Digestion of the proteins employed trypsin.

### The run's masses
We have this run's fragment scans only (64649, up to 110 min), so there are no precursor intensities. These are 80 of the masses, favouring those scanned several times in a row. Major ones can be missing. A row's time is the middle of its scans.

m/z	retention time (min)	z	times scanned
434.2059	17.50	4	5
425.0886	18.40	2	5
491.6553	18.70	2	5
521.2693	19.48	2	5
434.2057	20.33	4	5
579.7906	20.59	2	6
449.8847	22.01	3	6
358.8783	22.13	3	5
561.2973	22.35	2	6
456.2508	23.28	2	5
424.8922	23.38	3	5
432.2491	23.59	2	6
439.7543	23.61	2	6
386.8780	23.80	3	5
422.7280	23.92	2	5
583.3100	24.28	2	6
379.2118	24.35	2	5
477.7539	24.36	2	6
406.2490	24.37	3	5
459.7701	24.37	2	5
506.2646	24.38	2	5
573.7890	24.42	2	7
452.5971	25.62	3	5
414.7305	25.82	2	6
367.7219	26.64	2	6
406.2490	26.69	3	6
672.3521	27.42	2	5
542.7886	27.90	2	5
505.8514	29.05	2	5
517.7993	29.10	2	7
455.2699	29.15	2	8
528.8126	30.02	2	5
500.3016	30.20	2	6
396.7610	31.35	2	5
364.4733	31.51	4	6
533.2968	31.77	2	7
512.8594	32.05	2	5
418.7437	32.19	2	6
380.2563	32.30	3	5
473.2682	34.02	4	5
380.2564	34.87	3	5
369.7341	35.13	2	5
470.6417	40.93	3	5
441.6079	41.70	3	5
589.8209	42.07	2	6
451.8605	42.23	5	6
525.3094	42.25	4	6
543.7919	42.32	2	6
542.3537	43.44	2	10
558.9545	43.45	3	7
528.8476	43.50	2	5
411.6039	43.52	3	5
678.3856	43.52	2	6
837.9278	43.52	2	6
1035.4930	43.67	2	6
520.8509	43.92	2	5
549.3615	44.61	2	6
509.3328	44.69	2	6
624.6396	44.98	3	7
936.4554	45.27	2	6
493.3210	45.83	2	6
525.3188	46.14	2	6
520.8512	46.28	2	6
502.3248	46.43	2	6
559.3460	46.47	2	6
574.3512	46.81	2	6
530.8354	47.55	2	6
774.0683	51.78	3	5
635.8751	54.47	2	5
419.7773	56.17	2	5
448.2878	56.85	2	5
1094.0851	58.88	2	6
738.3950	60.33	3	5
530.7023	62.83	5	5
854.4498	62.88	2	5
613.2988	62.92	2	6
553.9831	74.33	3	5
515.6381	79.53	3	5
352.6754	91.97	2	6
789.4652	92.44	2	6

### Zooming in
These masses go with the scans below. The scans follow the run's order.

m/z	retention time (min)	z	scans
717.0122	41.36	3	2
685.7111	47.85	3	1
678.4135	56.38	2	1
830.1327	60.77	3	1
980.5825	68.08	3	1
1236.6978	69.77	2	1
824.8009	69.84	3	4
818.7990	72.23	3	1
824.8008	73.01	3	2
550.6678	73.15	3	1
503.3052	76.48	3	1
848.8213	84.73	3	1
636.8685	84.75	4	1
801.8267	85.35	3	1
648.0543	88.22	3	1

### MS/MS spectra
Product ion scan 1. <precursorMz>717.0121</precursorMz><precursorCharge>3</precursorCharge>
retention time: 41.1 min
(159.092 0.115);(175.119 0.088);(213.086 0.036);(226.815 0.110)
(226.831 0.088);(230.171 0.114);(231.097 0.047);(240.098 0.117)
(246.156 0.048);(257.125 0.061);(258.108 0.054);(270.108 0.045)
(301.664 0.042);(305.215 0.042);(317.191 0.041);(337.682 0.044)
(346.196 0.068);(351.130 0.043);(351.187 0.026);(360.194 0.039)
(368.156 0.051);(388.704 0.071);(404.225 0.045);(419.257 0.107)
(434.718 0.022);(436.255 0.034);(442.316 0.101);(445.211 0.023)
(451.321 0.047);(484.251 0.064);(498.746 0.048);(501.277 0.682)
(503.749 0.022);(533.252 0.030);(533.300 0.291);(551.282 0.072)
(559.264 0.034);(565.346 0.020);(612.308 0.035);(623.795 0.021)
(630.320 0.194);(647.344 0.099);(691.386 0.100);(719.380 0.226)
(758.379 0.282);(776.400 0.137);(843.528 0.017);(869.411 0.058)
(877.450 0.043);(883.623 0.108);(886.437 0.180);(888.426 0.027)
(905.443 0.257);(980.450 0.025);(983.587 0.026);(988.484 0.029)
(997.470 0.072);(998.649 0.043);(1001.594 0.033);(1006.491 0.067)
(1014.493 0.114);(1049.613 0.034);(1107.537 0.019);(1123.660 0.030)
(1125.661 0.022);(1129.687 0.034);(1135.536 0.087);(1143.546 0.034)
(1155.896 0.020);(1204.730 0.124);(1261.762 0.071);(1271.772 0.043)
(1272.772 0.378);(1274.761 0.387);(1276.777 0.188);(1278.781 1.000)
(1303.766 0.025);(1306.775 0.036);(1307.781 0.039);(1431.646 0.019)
Top hit: [TMTpro]-NNWGQ[Deamidated]TEQQQEPSAAR (confidence 99%)
Ion assignments:
159.09 → Imm-W
175.12 → y1
213.09 → int. Q[Deamidated]T-H2O
231.10 → int. Q[Deamidated]T
240.10 → int. EQ-H2O
246.16 → y2
257.13 → int. QQ
258.11 → int. EQ
305.22 → whole tag
317.19 → y3
404.23 → y4
419.26 → b1
434.72 → y8-H2O^2
484.25 → y5-NH3
498.75 → y9-H2O^2
501.28 → y5
533.30 → b2
612.31 → y6-H2O
630.32 → y6
691.39 → a3
719.38 → b3
758.38 → y7
776.40 → b4
869.41 → y8-NH3
877.45 → a5
886.44 → y8
905.44 → b5
988.48 → b6-H2O
997.47 → y9-NH3
1006.49 → b6
1014.49 → y9
1107.54 → a7
1135.54 → b7
1143.55 → y10

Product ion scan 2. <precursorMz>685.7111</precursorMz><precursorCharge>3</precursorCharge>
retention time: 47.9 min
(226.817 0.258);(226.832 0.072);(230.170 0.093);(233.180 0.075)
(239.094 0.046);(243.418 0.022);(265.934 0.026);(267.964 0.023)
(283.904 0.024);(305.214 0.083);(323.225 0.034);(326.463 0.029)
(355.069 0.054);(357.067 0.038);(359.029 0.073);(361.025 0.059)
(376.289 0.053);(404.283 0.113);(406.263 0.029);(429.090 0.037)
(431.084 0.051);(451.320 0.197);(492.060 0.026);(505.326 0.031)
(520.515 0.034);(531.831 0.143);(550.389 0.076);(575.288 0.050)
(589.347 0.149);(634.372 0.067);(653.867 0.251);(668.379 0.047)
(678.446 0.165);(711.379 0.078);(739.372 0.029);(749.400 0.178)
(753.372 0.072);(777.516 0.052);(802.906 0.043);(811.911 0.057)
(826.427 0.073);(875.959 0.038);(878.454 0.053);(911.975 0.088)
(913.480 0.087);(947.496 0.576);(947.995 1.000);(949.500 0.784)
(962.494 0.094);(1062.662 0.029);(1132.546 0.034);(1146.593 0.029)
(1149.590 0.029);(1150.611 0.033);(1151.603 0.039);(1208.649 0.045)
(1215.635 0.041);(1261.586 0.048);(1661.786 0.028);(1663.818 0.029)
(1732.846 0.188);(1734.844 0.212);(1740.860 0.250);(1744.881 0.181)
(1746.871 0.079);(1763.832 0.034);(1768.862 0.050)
Top hit: [TMTpro]-VTEDEDREVGAVK[TMTpro] (confidence 99%)
Ion assignments:
305.21 → whole tag
376.29 → a1
404.28 → b1
451.32 → y1
505.33 → b2
531.83 → y7^2
550.39 → y2
575.29 → b7^2
589.35 → y8^2
634.37 → b3
653.87 → y9^2
678.45 → y4
711.38 → y10^2
749.40 → b4
753.37 → b11^2
777.52 → y5
802.91 → b12^2
826.43 → y12^2
1062.66 → y7
1132.55 → b7-NH3
1261.59 → b8-NH3

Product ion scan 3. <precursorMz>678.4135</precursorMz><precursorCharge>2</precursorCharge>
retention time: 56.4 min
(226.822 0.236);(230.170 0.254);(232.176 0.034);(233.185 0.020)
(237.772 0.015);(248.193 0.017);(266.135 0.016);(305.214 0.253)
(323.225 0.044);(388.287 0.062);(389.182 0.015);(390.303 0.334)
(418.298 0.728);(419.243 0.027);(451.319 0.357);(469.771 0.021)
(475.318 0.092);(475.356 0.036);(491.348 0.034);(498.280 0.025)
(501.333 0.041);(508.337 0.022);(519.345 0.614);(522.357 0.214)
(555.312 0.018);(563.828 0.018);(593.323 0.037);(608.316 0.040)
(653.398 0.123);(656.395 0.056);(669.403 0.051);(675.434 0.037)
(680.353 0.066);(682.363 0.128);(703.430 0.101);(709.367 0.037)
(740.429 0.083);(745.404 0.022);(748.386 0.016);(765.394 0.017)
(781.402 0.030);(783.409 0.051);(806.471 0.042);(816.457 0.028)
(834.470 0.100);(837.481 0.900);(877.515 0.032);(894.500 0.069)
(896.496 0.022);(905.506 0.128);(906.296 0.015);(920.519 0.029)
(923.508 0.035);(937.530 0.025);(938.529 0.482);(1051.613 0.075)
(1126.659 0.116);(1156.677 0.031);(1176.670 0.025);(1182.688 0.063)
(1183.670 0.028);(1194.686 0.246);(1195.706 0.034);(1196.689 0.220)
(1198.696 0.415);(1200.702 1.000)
Top hit: [TMTpro]-ITPSMAK[TMTpro] (confidence 99%)
Ion assignments:
305.21 → whole tag
390.30 → a1
418.30 → b1
419.24 → y5^2
451.32 → y1
469.77 → y6^2
491.35 → a2
501.33 → b2-H2O
519.35 → b2
522.36 → y2
653.40 → y3
669.40 → precursor-H2O^2
675.43 → a4
703.43 → b4
740.43 → y4
806.47 → a5
816.46 → b5-H2O
834.47 → b5
837.48 → y5
877.52 → a6
905.51 → b6
920.52 → y6-H2O
938.53 → y6

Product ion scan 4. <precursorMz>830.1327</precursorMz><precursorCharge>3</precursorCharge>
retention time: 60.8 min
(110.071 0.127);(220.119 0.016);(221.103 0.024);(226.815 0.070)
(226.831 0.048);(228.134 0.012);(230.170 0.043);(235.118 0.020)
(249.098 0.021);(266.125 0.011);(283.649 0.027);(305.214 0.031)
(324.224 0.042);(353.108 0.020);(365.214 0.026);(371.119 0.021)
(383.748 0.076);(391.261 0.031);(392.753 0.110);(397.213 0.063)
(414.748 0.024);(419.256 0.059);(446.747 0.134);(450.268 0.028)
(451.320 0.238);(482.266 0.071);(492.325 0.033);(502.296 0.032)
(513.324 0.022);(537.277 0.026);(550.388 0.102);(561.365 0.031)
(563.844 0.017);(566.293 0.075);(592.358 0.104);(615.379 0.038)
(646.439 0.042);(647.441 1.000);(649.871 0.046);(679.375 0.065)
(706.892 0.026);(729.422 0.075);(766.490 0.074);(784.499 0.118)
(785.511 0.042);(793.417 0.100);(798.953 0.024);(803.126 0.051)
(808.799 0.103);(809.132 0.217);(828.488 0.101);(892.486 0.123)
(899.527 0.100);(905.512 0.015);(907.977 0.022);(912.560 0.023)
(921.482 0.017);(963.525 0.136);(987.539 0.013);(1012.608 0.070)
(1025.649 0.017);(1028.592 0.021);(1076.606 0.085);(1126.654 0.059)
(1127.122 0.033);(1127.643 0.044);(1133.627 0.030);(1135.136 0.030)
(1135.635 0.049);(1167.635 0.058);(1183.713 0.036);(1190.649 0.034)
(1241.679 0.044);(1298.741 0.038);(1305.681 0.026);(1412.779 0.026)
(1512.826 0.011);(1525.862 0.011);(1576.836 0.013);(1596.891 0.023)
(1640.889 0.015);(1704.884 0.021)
Top hit: [TMTpro]-NM[Oxidation]INVALNN[Deamidated]GTLQHPVK[TMTpro] (confidence 99%)
Ion assignments:
110.07 → Imm-H
228.13 → int. IN
235.12 → int. HP
266.13 → int. QH
305.21 → whole tag
324.22 → y3^2
391.26 → a1
392.75 → y4^2
419.26 → b1
451.32 → y1
502.30 → b2-CH4SO
513.32 → y6^2
550.39 → y2
563.84 → y7^2
566.29 → b2
592.36 → y8^2
615.38 → b3-CH4SO
647.44 → y3
649.87 → y9^2
679.38 → b3
706.89 → y10^2
729.42 → b4-CH4SO
766.49 → y4-H2O
784.50 → y4
793.42 → b4
798.95 → y12^2
808.80 → precursor-CH4SO^3
809.13 → precursor-CH4SO^3 M+1
828.49 → b5-CH4SO
892.49 → b5
899.53 → b6-CH4SO
905.51 → y14^2
912.56 → y5
921.48 → b14^2
963.53 → b6
1012.61 → b7-CH4SO
1025.65 → y6
1076.61 → b7
1126.65 → b8-CH4SO
1183.71 → y8
1190.65 → b8
1241.68 → b9-CH4SO
1298.74 → y9
1305.68 → b9
1412.78 → y10
1512.83 → b12-CH4SO
1525.86 → y11
1576.84 → b12
1596.89 → y12
1640.89 → b13-CH4SO
1704.88 → b13

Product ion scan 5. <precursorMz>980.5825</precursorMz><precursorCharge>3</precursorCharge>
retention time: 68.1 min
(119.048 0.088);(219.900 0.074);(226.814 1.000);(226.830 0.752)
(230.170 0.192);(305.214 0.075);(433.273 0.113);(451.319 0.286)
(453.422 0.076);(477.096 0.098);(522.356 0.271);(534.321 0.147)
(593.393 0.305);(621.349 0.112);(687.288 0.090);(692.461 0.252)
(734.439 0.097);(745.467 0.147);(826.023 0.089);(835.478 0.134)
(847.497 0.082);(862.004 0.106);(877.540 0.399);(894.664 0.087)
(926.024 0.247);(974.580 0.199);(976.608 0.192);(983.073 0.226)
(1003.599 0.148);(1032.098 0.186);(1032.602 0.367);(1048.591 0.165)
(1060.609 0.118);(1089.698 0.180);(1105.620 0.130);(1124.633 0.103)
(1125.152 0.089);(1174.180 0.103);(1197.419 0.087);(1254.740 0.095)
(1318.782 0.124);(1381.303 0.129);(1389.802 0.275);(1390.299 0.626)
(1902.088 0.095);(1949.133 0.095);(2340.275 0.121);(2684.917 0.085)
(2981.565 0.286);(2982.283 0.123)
Top hit: [TMTpro]-QTSLTVNGPSK[TMTpro]ELVGQVAAK[TMTpro] (confidence 99%)
Ion assignments:
305.21 → whole tag
433.27 → b1
451.32 → y1
522.36 → y2
534.32 → b2
593.39 → y3
621.35 → b3
692.46 → y4
734.44 → b4
826.02 → y10^2
835.48 → b5
877.54 → y6
926.02 → b12^2
974.58 → precursor-H2O^3
976.61 → y7
1003.60 → y14^2
1032.10 → b14^2
1032.60 → b14^2 M+1
1048.59 → b7
1060.61 → b15^2
1089.70 → y8
1105.62 → b8
1124.63 → b16^2
1174.18 → b17^2

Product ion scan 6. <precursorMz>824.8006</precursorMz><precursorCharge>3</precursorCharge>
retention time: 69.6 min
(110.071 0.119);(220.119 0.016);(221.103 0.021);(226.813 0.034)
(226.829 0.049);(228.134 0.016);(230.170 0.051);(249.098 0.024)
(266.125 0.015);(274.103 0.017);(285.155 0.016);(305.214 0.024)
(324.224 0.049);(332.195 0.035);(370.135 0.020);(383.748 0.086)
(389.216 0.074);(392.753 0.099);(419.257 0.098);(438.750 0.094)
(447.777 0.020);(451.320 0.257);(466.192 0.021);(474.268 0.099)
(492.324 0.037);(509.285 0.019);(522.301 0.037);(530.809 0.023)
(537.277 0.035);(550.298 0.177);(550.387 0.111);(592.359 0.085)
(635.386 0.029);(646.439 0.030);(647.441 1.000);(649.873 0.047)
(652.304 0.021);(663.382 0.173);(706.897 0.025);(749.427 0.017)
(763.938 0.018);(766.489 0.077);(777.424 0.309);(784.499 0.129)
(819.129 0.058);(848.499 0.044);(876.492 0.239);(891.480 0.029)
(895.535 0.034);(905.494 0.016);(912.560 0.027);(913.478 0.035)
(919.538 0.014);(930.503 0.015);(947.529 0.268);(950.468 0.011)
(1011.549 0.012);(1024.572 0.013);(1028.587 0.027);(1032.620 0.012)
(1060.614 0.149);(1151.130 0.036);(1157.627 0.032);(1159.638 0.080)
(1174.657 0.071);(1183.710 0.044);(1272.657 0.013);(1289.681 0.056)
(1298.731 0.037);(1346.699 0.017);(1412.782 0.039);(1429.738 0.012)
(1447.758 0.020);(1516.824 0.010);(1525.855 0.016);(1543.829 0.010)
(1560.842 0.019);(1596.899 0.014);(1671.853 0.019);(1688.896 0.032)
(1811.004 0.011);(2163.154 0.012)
Compared with scan 4, this peptide measures about 16.00 Da lighter. Shared peaks include that scan's y8, y8^2, y9, y9^2, y10, y10^2, y11 and y12. Shifted by that mass: scan 4's b2 to 550.30, b3 to 663.38, b4 to 777.42, b5 to 876.49, b6 to 947.53.
Top hit: [TMTpro]-NMINVALNN[Deamidated]GTLQHPVK[TMTpro] (confidence 99%)
Ion assignments:
110.07 → Imm-H
228.13 → int. IN
266.13 → int. QH
274.10 → int. N[Deamidated]GT
285.16 → int. NVA
305.21 → whole tag
324.22 → y3^2
392.75 → y4^2
419.26 → b1
451.32 → y1
522.30 → a2
550.30 → b2
550.39 → y2
592.36 → y8^2
635.39 → a3
647.44 → y3
649.87 → y9^2
663.38 → b3
706.90 → y10^2
749.43 → a4
766.49 → y4-H2O
777.42 → b4
784.50 → y4
819.13 → precursor-NH3^3
848.50 → a5
876.49 → b5
895.54 → y5-NH3
912.56 → y5
913.48 → b14^2
919.54 → a6
930.50 → b6-NH3
947.53 → b6
1011.55 → b16^2
1032.62 → a7
1060.61 → b7
1157.63 → b8-NH3
1174.66 → b8
1183.71 → y8
1272.66 → b9-NH3
1289.68 → b9
1298.73 → y9
1346.70 → b10
1412.78 → y10
1429.74 → b11-H2O
1447.76 → b11
1525.86 → y11
1560.84 → b12
1596.90 → y12
1688.90 → b13

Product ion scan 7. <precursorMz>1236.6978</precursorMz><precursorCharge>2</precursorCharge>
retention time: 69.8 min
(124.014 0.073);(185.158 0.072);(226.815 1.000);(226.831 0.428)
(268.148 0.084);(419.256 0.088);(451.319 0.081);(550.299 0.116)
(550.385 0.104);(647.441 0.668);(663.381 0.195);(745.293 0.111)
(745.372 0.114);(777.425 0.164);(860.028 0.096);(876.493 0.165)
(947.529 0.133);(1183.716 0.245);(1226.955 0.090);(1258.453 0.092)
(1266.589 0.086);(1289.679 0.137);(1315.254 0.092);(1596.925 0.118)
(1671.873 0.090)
Same neutral mass as scan 6, at another charge and at about the same time. The peaks in common include scan 6's b5, b6, b9, y1, y2, y3, y8 and y12.
Top hit: [TMTpro]-NMINVALNN[Deamidated]GTLQHPVK[TMTpro] (confidence 90%)
Ion assignments:
419.26 → b1
451.32 → y1
550.30 → b2
550.39 → y2
647.44 → y3
663.38 → b3
777.43 → b4
876.49 → b5
947.53 → b6
1183.72 → y8
1289.68 → b9
1596.93 → y12
1671.87 → b13-NH3

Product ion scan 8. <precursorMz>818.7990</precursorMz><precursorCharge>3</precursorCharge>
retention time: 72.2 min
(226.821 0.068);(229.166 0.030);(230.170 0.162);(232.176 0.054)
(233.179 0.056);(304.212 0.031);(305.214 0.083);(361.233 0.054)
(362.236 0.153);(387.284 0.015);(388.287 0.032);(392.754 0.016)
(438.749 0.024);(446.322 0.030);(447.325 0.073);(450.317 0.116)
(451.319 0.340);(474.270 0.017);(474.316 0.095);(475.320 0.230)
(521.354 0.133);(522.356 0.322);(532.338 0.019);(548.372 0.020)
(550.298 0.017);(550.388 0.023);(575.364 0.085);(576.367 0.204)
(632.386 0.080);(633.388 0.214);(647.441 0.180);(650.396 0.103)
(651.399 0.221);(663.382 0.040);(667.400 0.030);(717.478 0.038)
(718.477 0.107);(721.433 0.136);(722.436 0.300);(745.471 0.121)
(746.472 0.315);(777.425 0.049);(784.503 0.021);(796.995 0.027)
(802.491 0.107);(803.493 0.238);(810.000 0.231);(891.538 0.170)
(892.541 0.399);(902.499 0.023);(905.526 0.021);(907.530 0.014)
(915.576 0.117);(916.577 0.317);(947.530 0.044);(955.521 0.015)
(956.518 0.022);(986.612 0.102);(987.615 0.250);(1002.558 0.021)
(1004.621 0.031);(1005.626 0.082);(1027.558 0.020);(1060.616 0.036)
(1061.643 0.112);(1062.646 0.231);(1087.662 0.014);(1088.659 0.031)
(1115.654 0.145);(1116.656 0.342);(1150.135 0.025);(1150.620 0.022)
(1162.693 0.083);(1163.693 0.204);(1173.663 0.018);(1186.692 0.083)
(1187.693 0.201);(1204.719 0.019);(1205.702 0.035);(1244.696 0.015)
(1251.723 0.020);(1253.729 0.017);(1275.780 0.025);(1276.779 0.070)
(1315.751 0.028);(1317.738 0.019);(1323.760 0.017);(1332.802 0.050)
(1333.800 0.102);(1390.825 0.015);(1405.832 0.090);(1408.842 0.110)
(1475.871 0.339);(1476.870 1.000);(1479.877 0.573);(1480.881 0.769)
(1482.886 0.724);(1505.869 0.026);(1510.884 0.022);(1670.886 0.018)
Top hit: [TMTpro]-NMINVALN[Ammonia-loss]NGTLQHPVK[TMTpro] (confidence 15%); else [TMTpro]-NMINVALNN[Ammonia-loss]GTLQHPVK[TMTpro] (confidence 15%); else [TMTpro]-NMINVALNNGTLQ[Ammonia-loss]HPVK[TMTpro] (confidence 10%)
Too few site-determining ions to place the modification firmly.
Ion assignments (first sequence):
305.21 → whole tag
392.75 → y4^2
451.32 → y1
550.30 → b2
550.39 → y2
647.44 → y3
663.38 → b3
777.43 → b4
784.50 → y4
947.53 → b6
1060.62 → b7
1670.89 → b13

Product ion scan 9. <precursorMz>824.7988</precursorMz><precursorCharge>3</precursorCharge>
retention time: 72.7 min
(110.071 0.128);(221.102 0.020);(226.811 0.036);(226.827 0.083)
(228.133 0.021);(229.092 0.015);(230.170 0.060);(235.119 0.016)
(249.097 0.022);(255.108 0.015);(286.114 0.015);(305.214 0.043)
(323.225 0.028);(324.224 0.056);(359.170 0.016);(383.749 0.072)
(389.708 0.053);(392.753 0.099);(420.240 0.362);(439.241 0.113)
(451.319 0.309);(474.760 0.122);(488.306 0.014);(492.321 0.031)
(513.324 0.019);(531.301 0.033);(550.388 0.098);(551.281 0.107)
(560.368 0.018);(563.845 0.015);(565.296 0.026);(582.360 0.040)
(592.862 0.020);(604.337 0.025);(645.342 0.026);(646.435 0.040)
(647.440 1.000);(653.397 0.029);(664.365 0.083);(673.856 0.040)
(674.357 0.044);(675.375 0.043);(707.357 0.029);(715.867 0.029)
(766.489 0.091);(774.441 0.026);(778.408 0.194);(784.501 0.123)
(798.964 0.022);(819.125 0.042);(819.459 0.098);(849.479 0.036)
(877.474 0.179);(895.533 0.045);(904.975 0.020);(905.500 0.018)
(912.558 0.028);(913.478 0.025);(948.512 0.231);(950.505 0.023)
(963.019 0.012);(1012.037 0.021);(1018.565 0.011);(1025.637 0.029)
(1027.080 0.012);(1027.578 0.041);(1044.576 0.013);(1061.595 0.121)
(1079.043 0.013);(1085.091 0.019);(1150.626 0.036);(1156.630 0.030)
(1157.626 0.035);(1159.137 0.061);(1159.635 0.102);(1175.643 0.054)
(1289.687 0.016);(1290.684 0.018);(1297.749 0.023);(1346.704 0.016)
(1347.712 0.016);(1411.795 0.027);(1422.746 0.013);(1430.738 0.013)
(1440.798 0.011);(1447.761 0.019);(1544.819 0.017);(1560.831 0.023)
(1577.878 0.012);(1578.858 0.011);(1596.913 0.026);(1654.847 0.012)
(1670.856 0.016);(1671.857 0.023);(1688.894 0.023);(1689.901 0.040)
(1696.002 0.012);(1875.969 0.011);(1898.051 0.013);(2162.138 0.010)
The same precursor as scan 6, but 3 min later. A modification may sit on another residue here, which would move the fragments between the two sites. Shared peaks include that scan's b14^2, y1, y2, y3, y3^2, y4, y4^2 and y5.
Top hit: [TMTpro]-N[Deamidated]MINVALNNGTLQHPVK[TMTpro] (confidence 99%)
Ion assignments:
110.07 → Imm-H
228.13 → int. IN
229.09 → int. NN
235.12 → int. HP
286.11 → int. NNG
305.21 → whole tag
324.22 → y3^2
392.75 → y4^2
420.24 → b1
451.32 → y1
513.32 → y6^2
550.39 → y2
551.28 → b2
563.85 → y7^2
647.44 → y3
664.37 → b3
766.49 → y4-H2O
778.41 → b4
784.50 → y4
819.13 → precursor-NH3^3
819.46 → precursor-NH3^3 M+1
849.48 → a5
877.47 → b5
895.53 → y5-NH3
912.56 → y5
913.48 → b14^2
948.51 → b6
1018.57 → y16-NH3^2
1025.64 → y6
1027.08 → y16^2
1044.58 → b7-NH3
1061.60 → b7
1157.63 → b8-H2O
1175.64 → b8
1289.69 → b9
1290.68 → b9 M+1
1297.75 → y9
1346.70 → b10
1347.71 → b10 M+1
1411.80 → y10
1447.76 → b11
1560.83 → b12
1671.86 → b13-NH3
1688.89 → b13
1689.90 → b13 M+1

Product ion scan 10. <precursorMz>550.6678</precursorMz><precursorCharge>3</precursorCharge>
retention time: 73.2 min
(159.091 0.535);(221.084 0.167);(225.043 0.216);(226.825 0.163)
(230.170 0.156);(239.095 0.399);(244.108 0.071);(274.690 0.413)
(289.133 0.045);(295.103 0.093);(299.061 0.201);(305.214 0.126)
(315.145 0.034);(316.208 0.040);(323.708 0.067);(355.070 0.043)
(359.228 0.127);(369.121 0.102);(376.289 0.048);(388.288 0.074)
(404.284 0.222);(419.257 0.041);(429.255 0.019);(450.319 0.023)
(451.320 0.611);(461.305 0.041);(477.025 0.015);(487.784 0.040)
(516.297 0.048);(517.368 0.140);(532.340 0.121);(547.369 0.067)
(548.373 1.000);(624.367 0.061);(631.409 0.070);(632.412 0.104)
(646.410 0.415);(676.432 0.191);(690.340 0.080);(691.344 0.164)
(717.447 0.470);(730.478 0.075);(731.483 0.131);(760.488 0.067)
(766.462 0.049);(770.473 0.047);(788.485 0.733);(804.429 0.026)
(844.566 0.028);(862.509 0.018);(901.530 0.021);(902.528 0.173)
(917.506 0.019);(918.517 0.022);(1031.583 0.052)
Top hit: [TMTpro]-VIEAAWGAPK[TMTpro] (confidence 99%)
Ion assignments:
159.09 → Imm-W
244.11 → int. WG
274.69 → y2^2
305.21 → whole tag
315.15 → int. AWG
376.29 → a1
404.28 → b1
451.32 → y1
517.37 → b2
548.37 → y2
646.41 → b3
676.43 → y4
717.45 → b4
760.49 → a5
770.47 → b5-H2O
788.49 → b5
862.51 → y5
1031.58 → b7

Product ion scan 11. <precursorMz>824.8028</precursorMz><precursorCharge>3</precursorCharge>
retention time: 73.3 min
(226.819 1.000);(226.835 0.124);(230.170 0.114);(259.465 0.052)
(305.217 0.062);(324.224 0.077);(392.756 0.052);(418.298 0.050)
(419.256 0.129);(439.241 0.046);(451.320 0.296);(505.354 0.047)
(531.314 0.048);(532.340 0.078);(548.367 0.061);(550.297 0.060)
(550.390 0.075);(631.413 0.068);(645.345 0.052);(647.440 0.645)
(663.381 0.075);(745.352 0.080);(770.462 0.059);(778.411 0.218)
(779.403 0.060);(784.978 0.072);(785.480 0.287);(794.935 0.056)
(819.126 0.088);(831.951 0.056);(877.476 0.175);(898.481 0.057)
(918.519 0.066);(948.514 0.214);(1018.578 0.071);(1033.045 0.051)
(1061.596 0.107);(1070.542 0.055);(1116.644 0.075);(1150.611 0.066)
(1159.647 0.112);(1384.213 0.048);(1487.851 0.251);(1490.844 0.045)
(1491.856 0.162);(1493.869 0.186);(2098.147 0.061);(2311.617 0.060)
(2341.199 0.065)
Same neutral mass as scan 7, in a different charge state, but 4 min later. A modification may sit on another residue here, which would move the fragments between the two sites. Shared peaks include that scan's b1, b2, b3, y1, y2 and y3.
Top hit: [TMTpro]-NMIN[Deamidated]VALNNGTLQHPVK[TMTpro] (confidence 99%)
Ion assignments:
324.22 → y3^2
392.76 → y4^2
419.26 → b1
451.32 → y1
550.30 → b2
550.39 → y2
647.44 → y3
663.38 → b3
778.41 → b4
819.13 → precursor-NH3^3
877.48 → b5
948.51 → b6
1061.60 → b7

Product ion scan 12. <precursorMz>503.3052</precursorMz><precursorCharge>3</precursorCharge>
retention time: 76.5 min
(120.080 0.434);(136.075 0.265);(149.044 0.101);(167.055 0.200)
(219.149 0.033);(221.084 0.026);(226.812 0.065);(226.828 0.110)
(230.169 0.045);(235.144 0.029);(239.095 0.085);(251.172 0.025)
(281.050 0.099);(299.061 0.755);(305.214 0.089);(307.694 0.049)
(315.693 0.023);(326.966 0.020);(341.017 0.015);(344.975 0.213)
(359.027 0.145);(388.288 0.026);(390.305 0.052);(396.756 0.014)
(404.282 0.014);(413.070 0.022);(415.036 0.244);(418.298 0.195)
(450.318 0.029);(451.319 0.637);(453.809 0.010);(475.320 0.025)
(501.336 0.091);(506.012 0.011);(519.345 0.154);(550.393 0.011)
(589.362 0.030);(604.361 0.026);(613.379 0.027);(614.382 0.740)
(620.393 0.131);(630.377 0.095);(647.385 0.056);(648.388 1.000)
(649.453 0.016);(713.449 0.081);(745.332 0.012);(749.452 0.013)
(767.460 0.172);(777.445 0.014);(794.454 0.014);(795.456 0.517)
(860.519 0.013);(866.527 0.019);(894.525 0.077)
Top hit: [TMTpro]-LTEFVYK[TMTpro] (confidence 99%)
Ion assignments:
120.08 → Imm-F
136.08 → Imm-Y
305.21 → whole tag
307.69 → y2^2
390.31 → a1
418.30 → b1
451.32 → y1
501.34 → b2-H2O
519.35 → b2
614.38 → y2
620.39 → a3
630.38 → b3-H2O
648.39 → b3
713.45 → y3
767.46 → a4
777.45 → b4-H2O
795.46 → b4
860.52 → y4
866.53 → a5
894.53 → b5

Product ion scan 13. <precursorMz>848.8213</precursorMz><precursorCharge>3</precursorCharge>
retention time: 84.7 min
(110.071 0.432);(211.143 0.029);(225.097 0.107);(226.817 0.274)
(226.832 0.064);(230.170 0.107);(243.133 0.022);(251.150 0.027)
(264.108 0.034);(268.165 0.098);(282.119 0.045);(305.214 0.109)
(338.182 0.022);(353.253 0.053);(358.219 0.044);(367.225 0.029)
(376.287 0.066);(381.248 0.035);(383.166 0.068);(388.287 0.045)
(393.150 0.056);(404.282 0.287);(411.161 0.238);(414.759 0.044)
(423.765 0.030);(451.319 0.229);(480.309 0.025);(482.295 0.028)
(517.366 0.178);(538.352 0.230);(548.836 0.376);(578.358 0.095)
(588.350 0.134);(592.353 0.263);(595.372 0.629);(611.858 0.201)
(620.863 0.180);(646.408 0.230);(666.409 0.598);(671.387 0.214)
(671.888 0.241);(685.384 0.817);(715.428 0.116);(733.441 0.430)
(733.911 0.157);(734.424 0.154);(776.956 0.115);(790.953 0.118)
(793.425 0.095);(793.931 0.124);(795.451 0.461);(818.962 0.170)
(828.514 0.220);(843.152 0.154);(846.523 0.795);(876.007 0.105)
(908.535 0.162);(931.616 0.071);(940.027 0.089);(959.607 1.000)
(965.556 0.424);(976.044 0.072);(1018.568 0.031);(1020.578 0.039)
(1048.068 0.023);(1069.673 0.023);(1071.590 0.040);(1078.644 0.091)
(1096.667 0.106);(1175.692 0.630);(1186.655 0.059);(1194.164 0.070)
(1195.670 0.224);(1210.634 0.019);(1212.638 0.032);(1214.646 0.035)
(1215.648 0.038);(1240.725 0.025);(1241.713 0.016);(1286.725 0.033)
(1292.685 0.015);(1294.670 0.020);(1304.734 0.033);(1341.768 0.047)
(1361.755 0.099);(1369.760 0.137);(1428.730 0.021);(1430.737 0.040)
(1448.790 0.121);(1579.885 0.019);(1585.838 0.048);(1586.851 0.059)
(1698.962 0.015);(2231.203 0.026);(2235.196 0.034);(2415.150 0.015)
Top hit: [TMTpro]-VIESLIHSGEPLGLEAGSK[TMTpro] (confidence 99%)
Ion assignments:
110.07 → Imm-H
211.14 → int. PL
225.10 → int. HS
243.13 → int. IE
251.15 → int. IH
264.11 → int. HSG-H2O
268.17 → int. PLG
282.12 → int. HSG
305.21 → whole tag
338.18 → int. IHS
376.29 → a1
381.25 → int. PLGL
404.28 → b1
411.16 → int. HSGE
451.32 → y1
517.37 → b2
538.35 → y2
548.84 → b7^2
588.35 → y9^2
592.35 → b8^2
595.37 → y3
611.86 → b9-H2O^2
620.86 → b9^2
646.41 → b3
666.41 → y4
685.38 → b10^2
715.43 → b4-H2O
733.44 → b4
733.91 → b11^2
793.43 → y13^2
793.93 → y13^2 M+1
795.45 → y5
818.96 → b13^2
828.51 → b5-H2O
843.15 → precursor-NH3^3
846.52 → b5
908.54 → y6
931.62 → a6
940.03 → b15^2
959.61 → b6
965.56 → y7
1078.64 → y8
1096.67 → b7
1175.69 → y9
1240.73 → b9
1286.73 → y10-H2O
1304.73 → y10
1341.77 → a10
1361.76 → y11
1369.76 → b10
1448.79 → y12
1579.89 → b12
1585.84 → y13
1586.85 → y13 M+1

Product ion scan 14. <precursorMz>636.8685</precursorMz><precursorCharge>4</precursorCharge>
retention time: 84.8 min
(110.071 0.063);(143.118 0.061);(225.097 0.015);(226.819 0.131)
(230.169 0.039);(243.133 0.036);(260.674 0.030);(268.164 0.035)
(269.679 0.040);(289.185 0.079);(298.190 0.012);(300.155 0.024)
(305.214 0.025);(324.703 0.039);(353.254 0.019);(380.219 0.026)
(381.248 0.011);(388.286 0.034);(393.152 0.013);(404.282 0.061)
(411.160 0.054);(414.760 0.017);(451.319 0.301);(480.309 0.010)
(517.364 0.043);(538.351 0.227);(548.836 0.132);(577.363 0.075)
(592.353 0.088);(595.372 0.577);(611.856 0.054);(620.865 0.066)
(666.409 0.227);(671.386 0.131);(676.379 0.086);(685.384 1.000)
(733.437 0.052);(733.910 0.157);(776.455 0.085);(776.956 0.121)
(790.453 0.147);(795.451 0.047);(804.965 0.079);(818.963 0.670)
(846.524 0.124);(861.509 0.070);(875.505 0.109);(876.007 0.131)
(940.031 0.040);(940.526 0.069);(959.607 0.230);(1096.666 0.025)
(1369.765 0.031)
Same neutral mass as scan 13, in a different charge state and at about the same time. Shared peaks include scan 13's b11^2, b13^2, b15^2, y1, y2, y3, y4 and y5.
Top hit: [TMTpro]-VIESLIHSGEPLGLEAGSK[TMTpro] (confidence 99%)
Ion assignments:
110.07 → Imm-H
225.10 → int. HS
243.13 → int. IE
260.67 → y2-H2O^2
268.16 → int. PLG
269.68 → y2^2
289.19 → y3-H2O^2
298.19 → y3^2
300.16 → int. GLE
305.21 → whole tag
324.70 → y4-H2O^2
381.25 → int. PLGL
404.28 → b1
411.16 → int. HSGE
451.32 → y1
517.36 → b2
538.35 → y2
548.84 → b7^2
577.36 → y3-H2O
592.35 → b8^2
595.37 → y3
611.86 → b9-H2O^2
620.87 → b9^2
666.41 → y4
676.38 → b10-H2O^2
685.38 → b10^2
733.44 → b4
733.91 → b11^2
790.45 → b12^2
795.45 → y5
818.96 → b13^2
846.52 → b5
875.51 → b14^2
876.01 → b14^2 M+1
940.03 → b15^2
940.53 → b15^2 M+1
959.61 → b6
1096.67 → b7
1369.77 → b10

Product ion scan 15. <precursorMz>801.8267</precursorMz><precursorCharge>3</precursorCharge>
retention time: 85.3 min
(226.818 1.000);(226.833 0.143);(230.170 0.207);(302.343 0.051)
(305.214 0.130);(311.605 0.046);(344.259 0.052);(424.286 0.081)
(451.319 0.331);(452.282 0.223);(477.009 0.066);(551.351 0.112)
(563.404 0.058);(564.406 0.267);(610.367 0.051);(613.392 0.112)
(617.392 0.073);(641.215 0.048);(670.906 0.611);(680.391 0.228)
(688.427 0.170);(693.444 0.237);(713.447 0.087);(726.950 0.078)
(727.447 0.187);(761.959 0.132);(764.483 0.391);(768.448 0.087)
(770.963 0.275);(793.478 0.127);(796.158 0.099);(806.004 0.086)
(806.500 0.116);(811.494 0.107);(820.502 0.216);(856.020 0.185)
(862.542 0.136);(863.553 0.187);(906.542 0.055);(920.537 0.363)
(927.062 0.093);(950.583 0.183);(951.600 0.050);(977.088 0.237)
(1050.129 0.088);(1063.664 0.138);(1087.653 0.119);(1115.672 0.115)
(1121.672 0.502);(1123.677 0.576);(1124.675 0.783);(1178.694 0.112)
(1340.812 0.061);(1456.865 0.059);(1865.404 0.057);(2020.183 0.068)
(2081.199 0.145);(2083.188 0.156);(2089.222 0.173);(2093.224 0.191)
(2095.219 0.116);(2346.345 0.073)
Top hit: [TMTpro]-FVEIK[TMTpro]DLSVAELK[TMTpro] (confidence 99%)
Ion assignments:
305.21 → whole tag
424.29 → a1
451.32 → y1
452.28 → b1
551.35 → b2
564.41 → y2
613.39 → b5^2
670.91 → b6^2
680.39 → b3
693.44 → y3
727.45 → b7^2
761.96 → b8-H2O^2
764.48 → y4
770.96 → b8^2
793.48 → b4
796.16 → precursor-NH3^3
806.00 → y9^2
806.50 → y9^2 M+1
811.49 → b9-H2O^2
820.50 → b9^2
856.02 → b10^2
862.54 → y10^2
863.55 → y5
920.54 → b11^2
927.06 → y11^2
950.58 → y6
977.09 → b12^2
1063.66 → y7
1178.69 → y8
1340.81 → b6

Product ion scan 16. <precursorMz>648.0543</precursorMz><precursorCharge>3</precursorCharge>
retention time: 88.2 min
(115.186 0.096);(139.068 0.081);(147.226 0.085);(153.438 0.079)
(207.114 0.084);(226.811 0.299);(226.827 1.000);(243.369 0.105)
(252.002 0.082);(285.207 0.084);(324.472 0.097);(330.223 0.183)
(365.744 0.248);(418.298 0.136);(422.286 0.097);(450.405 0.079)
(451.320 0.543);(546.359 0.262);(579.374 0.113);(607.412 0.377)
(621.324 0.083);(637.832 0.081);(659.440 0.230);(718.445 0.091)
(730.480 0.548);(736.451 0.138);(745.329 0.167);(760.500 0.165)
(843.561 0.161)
Top hit: [TMTpro]-IQIALESFEGVK[TMTpro] (confidence 99%)
Ion assignments:
418.30 → b1
451.32 → y1
546.36 → b2
607.41 → y3
659.44 → b3
718.45 → y4-H2O
730.48 → b4
736.45 → y4
843.56 → b5

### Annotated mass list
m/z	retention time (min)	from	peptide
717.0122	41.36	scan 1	[TMTpro]-NNWGQ[Deamidated]TEQQQEPSAAR
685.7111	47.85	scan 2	[TMTpro]-VTEDEDREVGAVK[TMTpro]
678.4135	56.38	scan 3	[TMTpro]-ITPSMAK[TMTpro]
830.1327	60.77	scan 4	[TMTpro]-NM[Oxidation]INVALNN[Deamidated]GTLQHPVK[TMTpro]
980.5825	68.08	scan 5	[TMTpro]-QTSLTVNGPSK[TMTpro]ELVGQVAAK[TMTpro]
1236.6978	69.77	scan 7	[TMTpro]-NMINVALNN[Deamidated]GTLQHPVK[TMTpro]
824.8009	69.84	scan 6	[TMTpro]-NMINVALNN[Deamidated]GTLQHPVK[TMTpro]
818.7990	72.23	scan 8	[TMTpro]-NMINVALN[Ammonia-loss]NGTLQHPVK[TMTpro] (only a guess)
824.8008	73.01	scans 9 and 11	[TMTpro]-N[Deamidated]MINVALNNGTLQHPVK[TMTpro]
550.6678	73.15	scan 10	[TMTpro]-VIEAAWGAPK[TMTpro]
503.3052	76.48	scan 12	[TMTpro]-LTEFVYK[TMTpro]
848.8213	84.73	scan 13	[TMTpro]-VIESLIHSGEPLGLEAGSK[TMTpro]
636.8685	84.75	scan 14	[TMTpro]-VIESLIHSGEPLGLEAGSK[TMTpro]
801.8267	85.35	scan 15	[TMTpro]-FVEIK[TMTpro]DLSVAELK[TMTpro]
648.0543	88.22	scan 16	[TMTpro]-IQIALESFEGVK[TMTpro]